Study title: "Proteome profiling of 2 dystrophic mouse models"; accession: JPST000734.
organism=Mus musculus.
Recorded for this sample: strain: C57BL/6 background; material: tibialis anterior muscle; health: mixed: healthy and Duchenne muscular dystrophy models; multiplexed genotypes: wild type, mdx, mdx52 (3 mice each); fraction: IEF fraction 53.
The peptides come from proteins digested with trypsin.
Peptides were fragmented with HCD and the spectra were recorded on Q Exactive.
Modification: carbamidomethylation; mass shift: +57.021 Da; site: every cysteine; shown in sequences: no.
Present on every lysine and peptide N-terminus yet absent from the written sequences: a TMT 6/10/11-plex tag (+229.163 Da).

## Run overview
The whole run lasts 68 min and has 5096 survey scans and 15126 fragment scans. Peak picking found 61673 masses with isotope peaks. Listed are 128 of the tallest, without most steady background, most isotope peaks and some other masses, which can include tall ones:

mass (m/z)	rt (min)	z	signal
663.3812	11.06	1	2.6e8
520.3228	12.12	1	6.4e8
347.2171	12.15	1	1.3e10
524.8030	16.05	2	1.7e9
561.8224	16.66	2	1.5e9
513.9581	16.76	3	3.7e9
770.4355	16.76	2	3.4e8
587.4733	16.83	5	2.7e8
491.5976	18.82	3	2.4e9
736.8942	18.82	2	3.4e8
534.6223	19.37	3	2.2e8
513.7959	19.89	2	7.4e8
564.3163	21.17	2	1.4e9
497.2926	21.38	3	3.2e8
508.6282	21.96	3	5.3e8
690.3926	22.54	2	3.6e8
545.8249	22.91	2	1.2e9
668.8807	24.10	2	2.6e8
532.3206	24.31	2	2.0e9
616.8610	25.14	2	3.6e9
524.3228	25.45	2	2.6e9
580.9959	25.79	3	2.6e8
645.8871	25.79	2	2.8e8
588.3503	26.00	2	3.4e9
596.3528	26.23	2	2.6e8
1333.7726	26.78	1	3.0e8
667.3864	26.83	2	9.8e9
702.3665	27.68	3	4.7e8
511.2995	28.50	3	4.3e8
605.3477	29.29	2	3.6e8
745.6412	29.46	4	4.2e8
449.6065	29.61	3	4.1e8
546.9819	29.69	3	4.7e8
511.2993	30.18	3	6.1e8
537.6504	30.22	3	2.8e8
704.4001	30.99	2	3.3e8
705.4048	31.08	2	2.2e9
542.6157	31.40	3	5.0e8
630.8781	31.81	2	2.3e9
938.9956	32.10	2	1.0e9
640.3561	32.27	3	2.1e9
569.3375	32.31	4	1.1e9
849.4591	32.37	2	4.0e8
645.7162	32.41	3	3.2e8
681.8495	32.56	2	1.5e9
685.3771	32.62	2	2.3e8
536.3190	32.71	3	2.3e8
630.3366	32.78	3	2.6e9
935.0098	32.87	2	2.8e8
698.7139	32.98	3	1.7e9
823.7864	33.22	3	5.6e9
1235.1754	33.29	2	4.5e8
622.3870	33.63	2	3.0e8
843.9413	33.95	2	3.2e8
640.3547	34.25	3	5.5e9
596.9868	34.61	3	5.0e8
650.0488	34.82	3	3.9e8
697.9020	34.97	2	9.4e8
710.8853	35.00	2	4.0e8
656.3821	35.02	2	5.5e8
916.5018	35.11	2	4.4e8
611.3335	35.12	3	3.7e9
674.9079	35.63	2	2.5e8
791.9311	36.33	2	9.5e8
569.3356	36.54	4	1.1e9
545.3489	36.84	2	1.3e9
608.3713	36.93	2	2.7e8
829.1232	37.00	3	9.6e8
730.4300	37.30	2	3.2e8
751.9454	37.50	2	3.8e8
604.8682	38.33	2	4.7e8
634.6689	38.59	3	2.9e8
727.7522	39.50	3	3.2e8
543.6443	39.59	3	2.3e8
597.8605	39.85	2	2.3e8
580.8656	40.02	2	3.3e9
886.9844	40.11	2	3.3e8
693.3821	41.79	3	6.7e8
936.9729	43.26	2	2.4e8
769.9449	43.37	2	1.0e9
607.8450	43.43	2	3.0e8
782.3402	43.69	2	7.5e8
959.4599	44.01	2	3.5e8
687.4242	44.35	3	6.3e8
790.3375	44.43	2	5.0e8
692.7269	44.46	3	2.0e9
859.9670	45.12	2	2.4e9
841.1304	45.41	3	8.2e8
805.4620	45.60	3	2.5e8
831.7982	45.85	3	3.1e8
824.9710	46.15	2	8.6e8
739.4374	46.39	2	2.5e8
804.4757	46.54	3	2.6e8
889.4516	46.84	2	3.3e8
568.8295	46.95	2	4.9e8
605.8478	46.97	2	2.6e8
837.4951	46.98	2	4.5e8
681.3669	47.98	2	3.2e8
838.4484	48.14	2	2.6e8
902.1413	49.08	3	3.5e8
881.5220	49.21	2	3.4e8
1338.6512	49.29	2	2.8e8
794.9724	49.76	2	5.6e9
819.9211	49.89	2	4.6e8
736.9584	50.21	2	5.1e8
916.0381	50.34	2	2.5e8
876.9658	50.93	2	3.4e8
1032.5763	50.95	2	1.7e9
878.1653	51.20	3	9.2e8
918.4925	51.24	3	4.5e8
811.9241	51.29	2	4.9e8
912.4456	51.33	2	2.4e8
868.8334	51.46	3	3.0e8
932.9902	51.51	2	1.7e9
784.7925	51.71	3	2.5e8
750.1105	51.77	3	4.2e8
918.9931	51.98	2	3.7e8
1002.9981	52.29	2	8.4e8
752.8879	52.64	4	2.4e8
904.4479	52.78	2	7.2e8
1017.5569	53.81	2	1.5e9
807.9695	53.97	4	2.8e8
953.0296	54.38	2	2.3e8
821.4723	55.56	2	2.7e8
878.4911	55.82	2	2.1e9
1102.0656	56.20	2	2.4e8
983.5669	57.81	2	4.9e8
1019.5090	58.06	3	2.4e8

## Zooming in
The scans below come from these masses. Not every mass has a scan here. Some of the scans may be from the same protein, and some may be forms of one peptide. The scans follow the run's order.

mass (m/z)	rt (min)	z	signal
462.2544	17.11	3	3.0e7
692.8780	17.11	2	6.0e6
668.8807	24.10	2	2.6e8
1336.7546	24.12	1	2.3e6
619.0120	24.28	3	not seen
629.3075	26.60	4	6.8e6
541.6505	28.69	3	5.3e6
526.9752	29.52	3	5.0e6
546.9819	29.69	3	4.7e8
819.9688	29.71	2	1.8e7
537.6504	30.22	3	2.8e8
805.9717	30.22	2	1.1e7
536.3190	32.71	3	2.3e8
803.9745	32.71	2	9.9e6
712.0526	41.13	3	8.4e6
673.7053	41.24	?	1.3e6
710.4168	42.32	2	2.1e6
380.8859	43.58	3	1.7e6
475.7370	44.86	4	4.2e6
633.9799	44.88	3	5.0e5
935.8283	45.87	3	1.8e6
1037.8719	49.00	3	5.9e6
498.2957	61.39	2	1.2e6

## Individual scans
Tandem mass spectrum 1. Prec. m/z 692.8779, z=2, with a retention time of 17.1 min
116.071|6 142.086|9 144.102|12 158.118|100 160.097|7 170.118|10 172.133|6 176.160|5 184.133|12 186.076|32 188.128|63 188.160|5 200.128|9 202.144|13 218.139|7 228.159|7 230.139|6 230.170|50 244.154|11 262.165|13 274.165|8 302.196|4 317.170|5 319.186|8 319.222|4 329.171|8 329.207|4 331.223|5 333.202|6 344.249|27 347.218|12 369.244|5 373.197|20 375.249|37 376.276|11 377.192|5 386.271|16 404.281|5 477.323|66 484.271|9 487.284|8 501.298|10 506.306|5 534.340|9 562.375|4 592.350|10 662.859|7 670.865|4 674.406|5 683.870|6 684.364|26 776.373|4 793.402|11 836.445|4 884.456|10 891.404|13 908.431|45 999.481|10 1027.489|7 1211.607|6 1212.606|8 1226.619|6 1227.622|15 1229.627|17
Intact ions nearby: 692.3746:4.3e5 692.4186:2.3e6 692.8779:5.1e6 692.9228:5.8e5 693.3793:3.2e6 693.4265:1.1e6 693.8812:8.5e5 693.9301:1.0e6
Top hit: RDYEDTK
Reliability: firm, 98%
Annotation: 376.276 y1, 477.323 y2, 592.350 y3, 884.456 y5, 999.481 y6, 386.271 b1, 501.298 b2, 793.402 b4, 908.431 b5, 484.271 b2-NH3, 776.373 b4-NH3, 891.404 b5-NH3, 683.870 prec-H2O++, 684.364 prec-NH3++, 230.170 intact tag

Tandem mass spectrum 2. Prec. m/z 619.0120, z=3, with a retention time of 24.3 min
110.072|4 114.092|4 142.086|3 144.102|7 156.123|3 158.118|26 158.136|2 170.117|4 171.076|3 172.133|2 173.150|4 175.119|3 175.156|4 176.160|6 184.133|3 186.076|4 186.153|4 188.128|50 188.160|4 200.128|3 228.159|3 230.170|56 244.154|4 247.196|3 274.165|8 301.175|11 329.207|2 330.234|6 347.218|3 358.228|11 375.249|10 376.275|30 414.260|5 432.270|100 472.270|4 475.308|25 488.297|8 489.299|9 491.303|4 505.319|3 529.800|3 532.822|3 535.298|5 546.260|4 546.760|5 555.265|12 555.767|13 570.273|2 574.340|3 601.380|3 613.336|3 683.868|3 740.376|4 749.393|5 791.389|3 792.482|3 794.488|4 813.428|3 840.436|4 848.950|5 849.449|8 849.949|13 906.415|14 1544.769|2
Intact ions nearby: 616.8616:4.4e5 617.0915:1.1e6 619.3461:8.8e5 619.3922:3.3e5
Top hit: QNW(+3.99)EDTKDK
Reliability: good, 90%
Annotation: 376.275 y1, 491.303 y2, 475.308 y4++, 532.822 y5++, 358.228 b1, 472.270 b2, 791.389 b4, 906.415 b5, 740.376 b8++, 683.868 y7-NH3++, 330.234 a1, 613.336 prec-NH3+++, 230.170 intact tag

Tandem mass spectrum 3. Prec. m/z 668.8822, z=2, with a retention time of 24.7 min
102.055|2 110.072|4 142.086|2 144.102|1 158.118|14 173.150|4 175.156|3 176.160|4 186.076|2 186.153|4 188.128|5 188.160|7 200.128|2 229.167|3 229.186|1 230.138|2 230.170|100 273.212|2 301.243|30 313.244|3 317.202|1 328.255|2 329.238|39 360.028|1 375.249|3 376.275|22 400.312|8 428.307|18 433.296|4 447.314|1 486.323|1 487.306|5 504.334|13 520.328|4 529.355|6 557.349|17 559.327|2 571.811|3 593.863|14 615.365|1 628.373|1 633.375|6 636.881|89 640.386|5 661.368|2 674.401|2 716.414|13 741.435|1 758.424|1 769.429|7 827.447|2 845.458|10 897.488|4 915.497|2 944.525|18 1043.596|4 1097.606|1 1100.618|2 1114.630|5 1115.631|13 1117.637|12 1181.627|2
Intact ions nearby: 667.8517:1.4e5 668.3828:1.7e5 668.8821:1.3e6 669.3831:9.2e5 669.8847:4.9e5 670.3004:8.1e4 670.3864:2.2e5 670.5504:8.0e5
Top hit: VVEM(+15.99)EQK
Reliability: firm, 99%
Annotation: 376.275 y1, 504.334 y2, 633.375 y3, 329.238 b1, 428.307 b2, 557.349 b3, 486.323 y2-H2O, 487.306 y2-NH3, 615.365 y3-H2O, 716.414 y4-CH4SO, 845.458 y5-CH4SO, 944.525 y6-CH4SO, 640.386 b4-CH4SO, 769.429 b5-CH4SO, 897.488 b6-CH4SO, 301.243 a1, 400.312 a2, 529.355 a3, 636.881 prec-CH4SO++, 102.055 imm(E), 230.170 intact tag

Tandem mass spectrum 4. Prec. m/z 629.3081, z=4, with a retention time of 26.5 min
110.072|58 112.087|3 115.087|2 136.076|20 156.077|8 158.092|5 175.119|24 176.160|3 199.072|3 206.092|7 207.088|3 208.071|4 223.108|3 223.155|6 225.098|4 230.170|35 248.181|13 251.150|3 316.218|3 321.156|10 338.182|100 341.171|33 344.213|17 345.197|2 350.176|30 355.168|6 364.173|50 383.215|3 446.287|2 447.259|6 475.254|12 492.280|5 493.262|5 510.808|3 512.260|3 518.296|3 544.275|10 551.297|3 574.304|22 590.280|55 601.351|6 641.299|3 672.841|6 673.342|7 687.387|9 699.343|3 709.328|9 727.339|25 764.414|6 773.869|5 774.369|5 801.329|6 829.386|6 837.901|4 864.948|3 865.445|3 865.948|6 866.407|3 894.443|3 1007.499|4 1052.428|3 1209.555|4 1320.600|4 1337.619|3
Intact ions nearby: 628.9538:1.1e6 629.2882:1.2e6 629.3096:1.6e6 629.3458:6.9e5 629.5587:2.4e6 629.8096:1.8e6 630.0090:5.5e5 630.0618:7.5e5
Top hit: NMN(+0.98)HIQSDNEYKQDYR
Reliability: firm, 98%
Annotation: 175.119 y1, 338.182 y2, 551.297 y6++, 672.841 y8++, 773.869 y10++, 837.901 y11++, 894.443 y12++, 344.213 b1, 475.254 b2, 590.280 b3, 727.339 b4, 364.173 b4++, 158.092 y1-NH3, 321.156 y2-NH3, 829.386 y11-NH3++, 709.328 b4-H2O, 355.168 b4-H2O++, 316.218 a1, 447.259 a2, 699.343 a4, 223.155 internal-HI-CO, 251.150 internal-HI, 601.351 internal-KQD, 764.414 internal-NEYK, 110.072 imm(H), 112.087 imm(R-NH3), 136.076 imm(Y), 230.170 intact tag, 673.342 y8++ isotope, 774.369 y10++ isotope

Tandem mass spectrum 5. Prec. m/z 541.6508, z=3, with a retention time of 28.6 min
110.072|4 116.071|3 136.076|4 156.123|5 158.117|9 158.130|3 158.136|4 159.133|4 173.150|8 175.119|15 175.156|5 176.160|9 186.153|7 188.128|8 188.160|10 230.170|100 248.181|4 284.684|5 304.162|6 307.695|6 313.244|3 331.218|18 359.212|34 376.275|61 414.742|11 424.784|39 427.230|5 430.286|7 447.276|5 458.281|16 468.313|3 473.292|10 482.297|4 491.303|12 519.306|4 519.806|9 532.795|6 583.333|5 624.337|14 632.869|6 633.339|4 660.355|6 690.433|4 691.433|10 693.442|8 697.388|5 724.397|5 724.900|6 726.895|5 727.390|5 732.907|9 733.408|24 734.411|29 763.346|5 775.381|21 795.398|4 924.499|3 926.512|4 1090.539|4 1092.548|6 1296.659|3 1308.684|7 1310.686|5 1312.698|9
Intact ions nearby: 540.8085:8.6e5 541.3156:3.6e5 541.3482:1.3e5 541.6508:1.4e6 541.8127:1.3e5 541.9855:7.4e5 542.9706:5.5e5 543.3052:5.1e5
Top hit: EVW(+15.99)DKDK
Reliability: good, 90%
Annotation: 376.275 y1, 491.303 y2, 424.784 y3++, 482.297 y4++, 583.333 y5++, 632.869 y6++, 359.212 b1, 458.281 b2, 660.355 b3, 775.381 b4, 624.337 b6++, 473.292 y2-H2O, 331.218 a1, 430.286 a2, 230.170 intact tag

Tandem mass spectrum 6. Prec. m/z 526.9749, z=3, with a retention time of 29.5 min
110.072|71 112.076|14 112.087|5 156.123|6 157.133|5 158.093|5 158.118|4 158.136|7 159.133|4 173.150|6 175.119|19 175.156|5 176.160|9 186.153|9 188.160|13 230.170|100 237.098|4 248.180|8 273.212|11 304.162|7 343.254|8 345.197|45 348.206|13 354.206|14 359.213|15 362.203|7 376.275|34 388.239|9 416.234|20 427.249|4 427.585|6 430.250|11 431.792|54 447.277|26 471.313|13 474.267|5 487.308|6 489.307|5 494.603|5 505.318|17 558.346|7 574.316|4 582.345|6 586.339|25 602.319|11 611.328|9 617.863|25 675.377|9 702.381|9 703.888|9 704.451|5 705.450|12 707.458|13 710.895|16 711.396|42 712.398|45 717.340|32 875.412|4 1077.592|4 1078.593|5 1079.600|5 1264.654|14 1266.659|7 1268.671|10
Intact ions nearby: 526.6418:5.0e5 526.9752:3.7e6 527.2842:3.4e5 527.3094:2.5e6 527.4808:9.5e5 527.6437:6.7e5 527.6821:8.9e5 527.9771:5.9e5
Top hit: DAWDKEK
Reliability: firm, 99%
Annotation: 376.275 y1, 505.318 y2, 431.792 y3++, 489.307 y4++, 582.345 y5++, 617.863 y6++, 345.197 b1, 416.234 b2, 602.319 b3, 717.340 b4, 487.308 y2-H2O, 388.239 a2, 574.316 a3, 230.170 intact tag

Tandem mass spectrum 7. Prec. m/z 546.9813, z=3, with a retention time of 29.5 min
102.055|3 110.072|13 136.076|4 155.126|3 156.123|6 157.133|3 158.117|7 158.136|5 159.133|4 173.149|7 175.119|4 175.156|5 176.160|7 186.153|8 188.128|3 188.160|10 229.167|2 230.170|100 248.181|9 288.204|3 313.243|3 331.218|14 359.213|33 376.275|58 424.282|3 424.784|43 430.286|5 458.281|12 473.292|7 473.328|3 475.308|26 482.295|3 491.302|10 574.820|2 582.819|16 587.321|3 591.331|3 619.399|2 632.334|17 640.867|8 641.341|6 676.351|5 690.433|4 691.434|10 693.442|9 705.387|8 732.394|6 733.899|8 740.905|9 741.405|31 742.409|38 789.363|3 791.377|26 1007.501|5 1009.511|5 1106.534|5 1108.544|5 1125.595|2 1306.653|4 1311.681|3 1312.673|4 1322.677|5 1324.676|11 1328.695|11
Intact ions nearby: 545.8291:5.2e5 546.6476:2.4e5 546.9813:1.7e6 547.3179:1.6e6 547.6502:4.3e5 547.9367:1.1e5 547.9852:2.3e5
Relative to scan 5, the neutral mass is about 15.99 Da heavier. Recurring here: that scan's b1, b2, y1, y2, y3++ and y4++. Moved by the same mass, divided by the ion's charge: that scan's b3 to 676.351, b4 to 791.377, b6++ to 632.334, y5++ to 591.331, y6++ to 640.867.
Top hit: EVW(+31.99)DKDK
Reliability: good, 90%
Annotation: 376.275 y1, 491.302 y2, 424.784 y3++, 482.295 y4++, 591.331 y5++, 640.867 y6++, 359.213 b1, 458.281 b2, 676.351 b3, 791.377 b4, 574.820 b5++, 632.334 b6++, 473.292 y2-H2O, 582.819 y5-NH3++, 331.218 a1, 430.286 a2, 102.055 imm(E), 230.170 intact tag

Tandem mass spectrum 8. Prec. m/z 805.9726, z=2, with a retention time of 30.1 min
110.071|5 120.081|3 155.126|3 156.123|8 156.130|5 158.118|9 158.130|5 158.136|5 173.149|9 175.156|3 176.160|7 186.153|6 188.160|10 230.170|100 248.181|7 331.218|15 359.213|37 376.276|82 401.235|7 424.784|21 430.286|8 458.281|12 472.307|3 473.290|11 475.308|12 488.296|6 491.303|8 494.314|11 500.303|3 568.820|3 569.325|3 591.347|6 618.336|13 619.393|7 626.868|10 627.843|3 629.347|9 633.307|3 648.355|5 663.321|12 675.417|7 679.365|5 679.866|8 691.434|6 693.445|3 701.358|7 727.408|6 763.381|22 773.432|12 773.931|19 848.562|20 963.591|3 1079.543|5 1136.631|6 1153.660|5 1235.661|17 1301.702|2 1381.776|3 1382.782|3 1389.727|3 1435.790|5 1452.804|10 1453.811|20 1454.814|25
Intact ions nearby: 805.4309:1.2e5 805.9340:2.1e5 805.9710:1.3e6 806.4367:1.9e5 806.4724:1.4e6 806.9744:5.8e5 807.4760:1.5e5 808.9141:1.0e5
Relative to scan 5, the neutral mass is about 12.00 Da lighter. Shared peaks include scan 5's b1, b2, y1 and y2. Moved by the same mass, divided by the ion's charge: scan 5's b3 to 648.355, b4 to 763.381, b6++ to 618.336, y6++ to 626.868.
Top hit: EVW(+3.99)DKDK
Reliability: good, 90%
Annotation: 376.276 y1, 491.303 y2, 848.562 y3, 963.591 y4, 1153.660 y5, 626.868 y6++, 359.213 b1, 458.281 b2, 648.355 b3, 763.381 b4, 1235.661 b6, 618.336 b6++, 473.290 y2-H2O, 1136.631 y5-NH3, 568.820 y5-NH3++, 331.218 a1, 430.286 a2, 230.170 intact tag, 569.325 y5-NH3++ isotope

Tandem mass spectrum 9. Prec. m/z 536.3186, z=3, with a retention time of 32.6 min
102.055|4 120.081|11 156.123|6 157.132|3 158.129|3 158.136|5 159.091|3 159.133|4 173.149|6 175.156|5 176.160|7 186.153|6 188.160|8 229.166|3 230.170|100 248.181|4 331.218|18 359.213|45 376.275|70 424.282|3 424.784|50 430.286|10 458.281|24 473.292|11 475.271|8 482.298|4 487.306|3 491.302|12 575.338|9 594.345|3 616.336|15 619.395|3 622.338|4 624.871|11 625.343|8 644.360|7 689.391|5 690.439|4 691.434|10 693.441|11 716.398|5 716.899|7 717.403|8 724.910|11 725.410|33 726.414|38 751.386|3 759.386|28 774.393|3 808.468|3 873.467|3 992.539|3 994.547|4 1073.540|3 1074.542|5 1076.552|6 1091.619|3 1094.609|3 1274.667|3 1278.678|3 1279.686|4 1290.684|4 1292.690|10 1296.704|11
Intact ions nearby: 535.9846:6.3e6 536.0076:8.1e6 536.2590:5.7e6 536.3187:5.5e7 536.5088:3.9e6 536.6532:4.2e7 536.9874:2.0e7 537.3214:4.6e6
Against scan 8, this peptide measures about 4.00 Da lighter. Recurring here: that scan's b1, b2, y1 and y2. Moved by the same mass, divided by the ion's charge: that scan's b3 to 644.360, b4 to 759.386, b6++ to 616.336, y6++ to 624.871.
Top hit: EVWDKDK
Reliability: firm, 99%
Annotation: 376.275 y1, 491.302 y2, 424.784 y3++, 482.298 y4++, 575.338 y5++, 624.871 y6++, 359.213 b1, 458.281 b2, 644.360 b3, 759.386 b4, 616.336 b6++, 473.292 y2-H2O, 331.218 a1, 430.286 a2, 774.393 internal-WDKD, 102.055 imm(E), 159.091 imm(W), 230.170 intact tag

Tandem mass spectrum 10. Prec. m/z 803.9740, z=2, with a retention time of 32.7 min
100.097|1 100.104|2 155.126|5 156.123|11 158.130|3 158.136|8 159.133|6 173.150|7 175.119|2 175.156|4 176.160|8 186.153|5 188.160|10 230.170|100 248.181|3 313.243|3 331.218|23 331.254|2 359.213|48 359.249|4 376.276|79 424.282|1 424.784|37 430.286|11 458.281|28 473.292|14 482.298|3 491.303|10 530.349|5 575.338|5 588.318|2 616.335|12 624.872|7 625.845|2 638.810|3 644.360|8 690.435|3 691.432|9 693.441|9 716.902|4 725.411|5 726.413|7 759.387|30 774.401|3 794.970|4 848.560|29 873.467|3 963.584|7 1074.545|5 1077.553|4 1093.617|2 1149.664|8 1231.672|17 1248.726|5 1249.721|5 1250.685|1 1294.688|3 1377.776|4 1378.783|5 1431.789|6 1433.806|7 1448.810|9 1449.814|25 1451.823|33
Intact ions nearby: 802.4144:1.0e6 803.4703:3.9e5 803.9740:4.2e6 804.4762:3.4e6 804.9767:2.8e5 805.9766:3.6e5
The same neutral mass as scan 9, at another charge and at about the same time. Recurring here: that scan's b3, b4, b6++, y1, y2, y4++, y5++ and y6++.
Top hit: EVWDKDK
Reliability: firm, 99%
Annotation: 376.276 y1, 491.303 y2, 848.560 y3, 963.584 y4, 482.298 y4++, 1149.664 y5, 575.338 y5++, 1248.726 y6, 624.872 y6++, 359.213 b1, 458.281 b2, 644.360 b3, 759.387 b4, 1231.672 b6, 616.335 b6++, 359.249 y1-NH3, 473.292 y2-H2O, 331.218 a1, 430.286 a2, 794.970 prec-H2O++, 588.318 internal-DKD, 774.401 internal-WDKD, 230.170 intact tag, 1249.721 y6 isotope

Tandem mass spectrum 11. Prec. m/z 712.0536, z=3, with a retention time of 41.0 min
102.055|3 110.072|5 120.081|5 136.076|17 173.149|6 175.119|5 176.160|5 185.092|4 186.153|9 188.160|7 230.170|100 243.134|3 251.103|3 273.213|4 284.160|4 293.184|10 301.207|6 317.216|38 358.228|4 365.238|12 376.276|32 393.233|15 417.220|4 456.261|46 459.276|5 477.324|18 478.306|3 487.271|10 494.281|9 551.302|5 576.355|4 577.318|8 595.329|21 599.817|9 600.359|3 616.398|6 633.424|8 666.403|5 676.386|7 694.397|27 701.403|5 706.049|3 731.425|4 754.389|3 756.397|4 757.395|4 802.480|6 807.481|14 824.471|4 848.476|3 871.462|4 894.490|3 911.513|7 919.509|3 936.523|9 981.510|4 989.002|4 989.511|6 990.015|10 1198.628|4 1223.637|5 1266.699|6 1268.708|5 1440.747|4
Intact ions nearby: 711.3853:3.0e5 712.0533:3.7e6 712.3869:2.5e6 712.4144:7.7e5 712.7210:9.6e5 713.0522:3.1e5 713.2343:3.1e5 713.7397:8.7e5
Top hit: YTTVLETADYDRTK
Reliability: firm, 99%
Annotation: 376.276 y1, 477.324 y2, 633.424 y3, 317.216 y3++, 911.513 y5, 456.261 y5++, 1198.628 y8, 599.817 y8++, 1440.747 y10, 871.462 y13++, 393.233 b1, 494.281 b2, 595.329 b3, 694.397 b4, 807.481 b5, 936.523 b6, 1223.637 b9, 616.398 y3-NH3, 731.425 y4-NH3, 894.490 y5-NH3, 577.318 b3-H2O, 676.386 b4-H2O, 365.238 a1, 666.403 a4, 706.049 prec-H2O+++, 243.134 internal-LE, 102.055 imm(E), 136.076 imm(Y), 230.170 intact tag

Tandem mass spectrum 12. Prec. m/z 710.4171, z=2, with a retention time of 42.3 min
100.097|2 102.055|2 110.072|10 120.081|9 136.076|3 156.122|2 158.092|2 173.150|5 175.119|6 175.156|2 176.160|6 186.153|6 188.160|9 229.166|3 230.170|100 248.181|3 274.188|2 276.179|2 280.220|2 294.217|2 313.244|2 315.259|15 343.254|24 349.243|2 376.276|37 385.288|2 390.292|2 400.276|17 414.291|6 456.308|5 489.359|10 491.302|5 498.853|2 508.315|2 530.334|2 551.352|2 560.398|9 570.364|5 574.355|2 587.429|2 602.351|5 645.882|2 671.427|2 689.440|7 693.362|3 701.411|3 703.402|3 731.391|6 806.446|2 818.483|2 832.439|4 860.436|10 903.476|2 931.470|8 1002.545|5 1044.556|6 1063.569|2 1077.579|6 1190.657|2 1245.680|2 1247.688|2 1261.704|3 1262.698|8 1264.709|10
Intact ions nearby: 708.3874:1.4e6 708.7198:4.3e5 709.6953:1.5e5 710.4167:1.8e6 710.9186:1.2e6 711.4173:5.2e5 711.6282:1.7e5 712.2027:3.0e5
Top hit: LGW(+15.99)EEALK
Reliability: good, 90%
Annotation: 376.276 y1, 489.359 y2, 560.398 y3, 689.440 y4, 818.483 y5, 1077.579 y7, 343.254 b1, 400.276 b2, 602.351 b3, 731.391 b4, 860.436 b5, 931.470 b6, 1044.556 b7, 671.427 y4-H2O, 1002.545 y6-H2O, 315.259 a1, 574.355 a3, 703.402 a4, 832.439 a5, 903.476 a6, 701.411 prec-H2O++, 102.055 imm(E), 230.170 intact tag

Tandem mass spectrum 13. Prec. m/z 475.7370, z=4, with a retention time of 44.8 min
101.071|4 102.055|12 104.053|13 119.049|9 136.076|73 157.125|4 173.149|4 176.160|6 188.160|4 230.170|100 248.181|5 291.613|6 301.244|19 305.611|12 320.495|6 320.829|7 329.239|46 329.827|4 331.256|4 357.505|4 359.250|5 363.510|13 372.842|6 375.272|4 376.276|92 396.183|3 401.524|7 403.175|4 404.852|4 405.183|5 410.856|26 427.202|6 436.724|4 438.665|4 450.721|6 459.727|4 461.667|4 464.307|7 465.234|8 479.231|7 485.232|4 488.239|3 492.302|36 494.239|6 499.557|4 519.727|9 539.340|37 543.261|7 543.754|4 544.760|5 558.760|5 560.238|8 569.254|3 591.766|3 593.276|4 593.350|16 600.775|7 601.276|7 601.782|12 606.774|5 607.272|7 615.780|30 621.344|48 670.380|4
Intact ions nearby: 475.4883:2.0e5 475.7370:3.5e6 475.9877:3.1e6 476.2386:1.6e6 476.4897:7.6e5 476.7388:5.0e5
Top hit: VYELQSENMYK with a calcium ion in place of two protons (+37.947 Da) (unlocalised)
Reliability: good, 90%
Annotation: 376.276 y1, 539.340 y2, 670.380 y3, 519.727 y6++, 329.239 b1, 492.302 b2, 621.344 b3, 359.250 y1-NH3, 301.244 a1, 464.307 a2, 593.350 a3, 101.071 imm(Q), 102.055 imm(E), 104.053 imm(M), 136.076 imm(Y), 230.170 intact tag

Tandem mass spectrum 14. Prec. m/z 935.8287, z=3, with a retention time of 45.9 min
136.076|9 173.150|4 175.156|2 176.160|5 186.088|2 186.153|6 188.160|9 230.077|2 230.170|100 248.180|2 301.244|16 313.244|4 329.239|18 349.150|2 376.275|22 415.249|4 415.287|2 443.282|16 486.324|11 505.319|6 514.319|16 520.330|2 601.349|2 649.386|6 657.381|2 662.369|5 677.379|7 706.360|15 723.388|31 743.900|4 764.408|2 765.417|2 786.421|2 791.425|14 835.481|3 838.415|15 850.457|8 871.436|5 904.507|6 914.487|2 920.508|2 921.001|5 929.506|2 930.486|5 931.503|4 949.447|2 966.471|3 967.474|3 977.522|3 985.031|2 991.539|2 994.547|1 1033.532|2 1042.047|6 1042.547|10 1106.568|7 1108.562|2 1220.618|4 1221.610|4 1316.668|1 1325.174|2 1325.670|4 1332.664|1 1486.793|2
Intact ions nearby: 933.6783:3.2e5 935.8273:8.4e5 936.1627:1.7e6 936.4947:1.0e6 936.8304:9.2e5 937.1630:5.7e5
Top hit: VNAYNLSDNVYKQDW(+31.99)EK
Reliability: good, 90%
Annotation: 376.275 y1, 505.319 y2, 723.388 y3, 838.415 y4, 966.471 y5, 662.369 y6++, 1486.793 y7, 743.900 y7++, 850.457 y9++, 329.239 b1, 443.282 b2, 514.319 b3, 677.379 b4, 791.425 b5, 904.507 b6, 991.539 b7, 1106.568 b8, 1220.618 b9, 920.508 b12++, 1042.047 b14++, 706.360 y3-NH3, 949.447 y5-NH3, 1033.532 b14-NH3++, 301.244 a1, 415.287 a2, 486.324 a3, 649.386 a4, 186.088 internal-NA, 230.077 internal-DN, 349.150 internal-NAY, 601.349 internal-KQD, 136.076 imm(Y), 230.170 intact tag, 967.474 y5 isotope, 1042.547 b14++ isotope, 1221.610 b9 isotope

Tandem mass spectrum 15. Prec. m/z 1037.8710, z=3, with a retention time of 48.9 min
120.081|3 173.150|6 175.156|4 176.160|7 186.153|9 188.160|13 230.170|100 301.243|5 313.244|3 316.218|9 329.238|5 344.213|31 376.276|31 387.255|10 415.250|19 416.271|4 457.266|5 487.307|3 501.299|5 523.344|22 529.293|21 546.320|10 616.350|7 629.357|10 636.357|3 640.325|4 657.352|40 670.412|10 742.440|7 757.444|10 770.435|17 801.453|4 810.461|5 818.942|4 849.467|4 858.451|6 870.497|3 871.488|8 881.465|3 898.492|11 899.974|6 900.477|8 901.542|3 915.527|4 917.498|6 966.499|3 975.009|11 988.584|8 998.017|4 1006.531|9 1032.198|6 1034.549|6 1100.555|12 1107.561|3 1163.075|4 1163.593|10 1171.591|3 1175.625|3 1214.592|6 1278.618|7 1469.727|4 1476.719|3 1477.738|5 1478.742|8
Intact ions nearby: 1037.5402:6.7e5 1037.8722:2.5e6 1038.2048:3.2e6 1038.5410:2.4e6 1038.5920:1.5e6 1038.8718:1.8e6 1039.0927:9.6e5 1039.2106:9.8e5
Top hit: NANQIQSDNVYKDEYNSFFK
Reliability: firm, 99%
Annotation: 376.276 y1, 523.344 y2, 670.412 y3, 757.444 y4, 871.488 y5, 1034.549 y6, 1163.593 y7, 1278.618 y8, 899.974 y10++, 1006.531 y12++, 1107.561 y14++, 1171.591 y15++, 344.213 b1, 415.250 b2, 529.293 b3, 657.352 b4, 770.435 b5, 898.492 b6, 1100.555 b8, 1214.592 b9, 1476.719 b11, 917.498 b12++, 975.009 b13++, 998.017 y12-NH3++, 1163.075 y15-NH3++, 640.325 b4-NH3, 881.465 b6-NH3, 966.499 b13-NH3++, 316.218 a1, 387.255 a2, 501.299 a3, 629.357 a4, 742.440 a5, 870.497 a6, 1032.198 prec-NH3+++, 636.357 internal-YKD, 120.081 imm(F), 230.170 intact tag, 900.477 y10++ isotope

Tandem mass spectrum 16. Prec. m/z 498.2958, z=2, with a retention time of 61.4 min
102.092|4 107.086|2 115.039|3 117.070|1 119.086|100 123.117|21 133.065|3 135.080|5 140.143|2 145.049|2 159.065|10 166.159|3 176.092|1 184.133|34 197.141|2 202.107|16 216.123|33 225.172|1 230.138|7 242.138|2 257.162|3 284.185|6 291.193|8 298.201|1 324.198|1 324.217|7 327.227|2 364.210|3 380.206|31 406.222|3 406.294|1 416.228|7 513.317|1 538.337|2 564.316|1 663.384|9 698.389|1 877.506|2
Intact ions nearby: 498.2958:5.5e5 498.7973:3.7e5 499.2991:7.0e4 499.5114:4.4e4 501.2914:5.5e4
Top hit: unknown

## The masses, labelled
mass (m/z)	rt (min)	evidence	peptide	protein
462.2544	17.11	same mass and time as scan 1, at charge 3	RDYEDTK	Neb
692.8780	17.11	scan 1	RDYEDTK	Neb
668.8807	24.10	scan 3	VVEM(+15.99)EQK	Neb
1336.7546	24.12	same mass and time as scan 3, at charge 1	VVEM(+15.99)EQK	Neb
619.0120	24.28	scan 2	QNW(+3.99)EDTKDK	Neb
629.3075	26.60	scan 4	NMN(+0.98)HIQSDNEYKQDYR	Neb
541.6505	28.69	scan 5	EVW(+15.99)DKDK	Neb
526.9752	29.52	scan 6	DAWDKEK	Neb
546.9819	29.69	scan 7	EVW(+31.99)DKDK	Neb
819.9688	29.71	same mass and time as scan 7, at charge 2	EVW(+31.99)DKDK	Neb
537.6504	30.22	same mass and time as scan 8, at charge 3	EVW(+3.99)DKDK	Neb
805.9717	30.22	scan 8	EVW(+3.99)DKDK	Neb
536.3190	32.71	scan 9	EVWDKDK	Neb
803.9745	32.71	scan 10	EVWDKDK	Neb
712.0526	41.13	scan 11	YTTVLETADYDRTK	Neb
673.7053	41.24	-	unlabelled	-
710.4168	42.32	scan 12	LGW(+15.99)EEALK	Neb
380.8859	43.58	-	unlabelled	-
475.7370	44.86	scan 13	VYELQSENMYK plus a calcium ion in place of two protons (+37.947 Da), site not determined	Neb
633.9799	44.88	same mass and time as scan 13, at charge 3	VYELQSENMYK + a calcium ion in place of two protons (+37.947 Da) (site open)	Neb
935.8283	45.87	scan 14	VNAYNLSDNVYKQDW(+31.99)EK	Neb
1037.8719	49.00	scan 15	NANQIQSDNVYKDEYNSFFK	Neb
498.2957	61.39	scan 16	unlabelled	-

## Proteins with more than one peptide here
- Scans 1, 2, 3, 4, 5, 6, 7, 8, 9, 10, 11, 12, 13, 14 and 15: 11 peptides of Nebulin (Neb, A0A571BF58). These scans cover residues 169-177, 546-562, 1421-1440, 2153-2168, 2269-2276, 2398-2408, 4421-4427, 4664-4670, 5259-5265, 5404-5417 and 7332-7338 of its 7523 residues.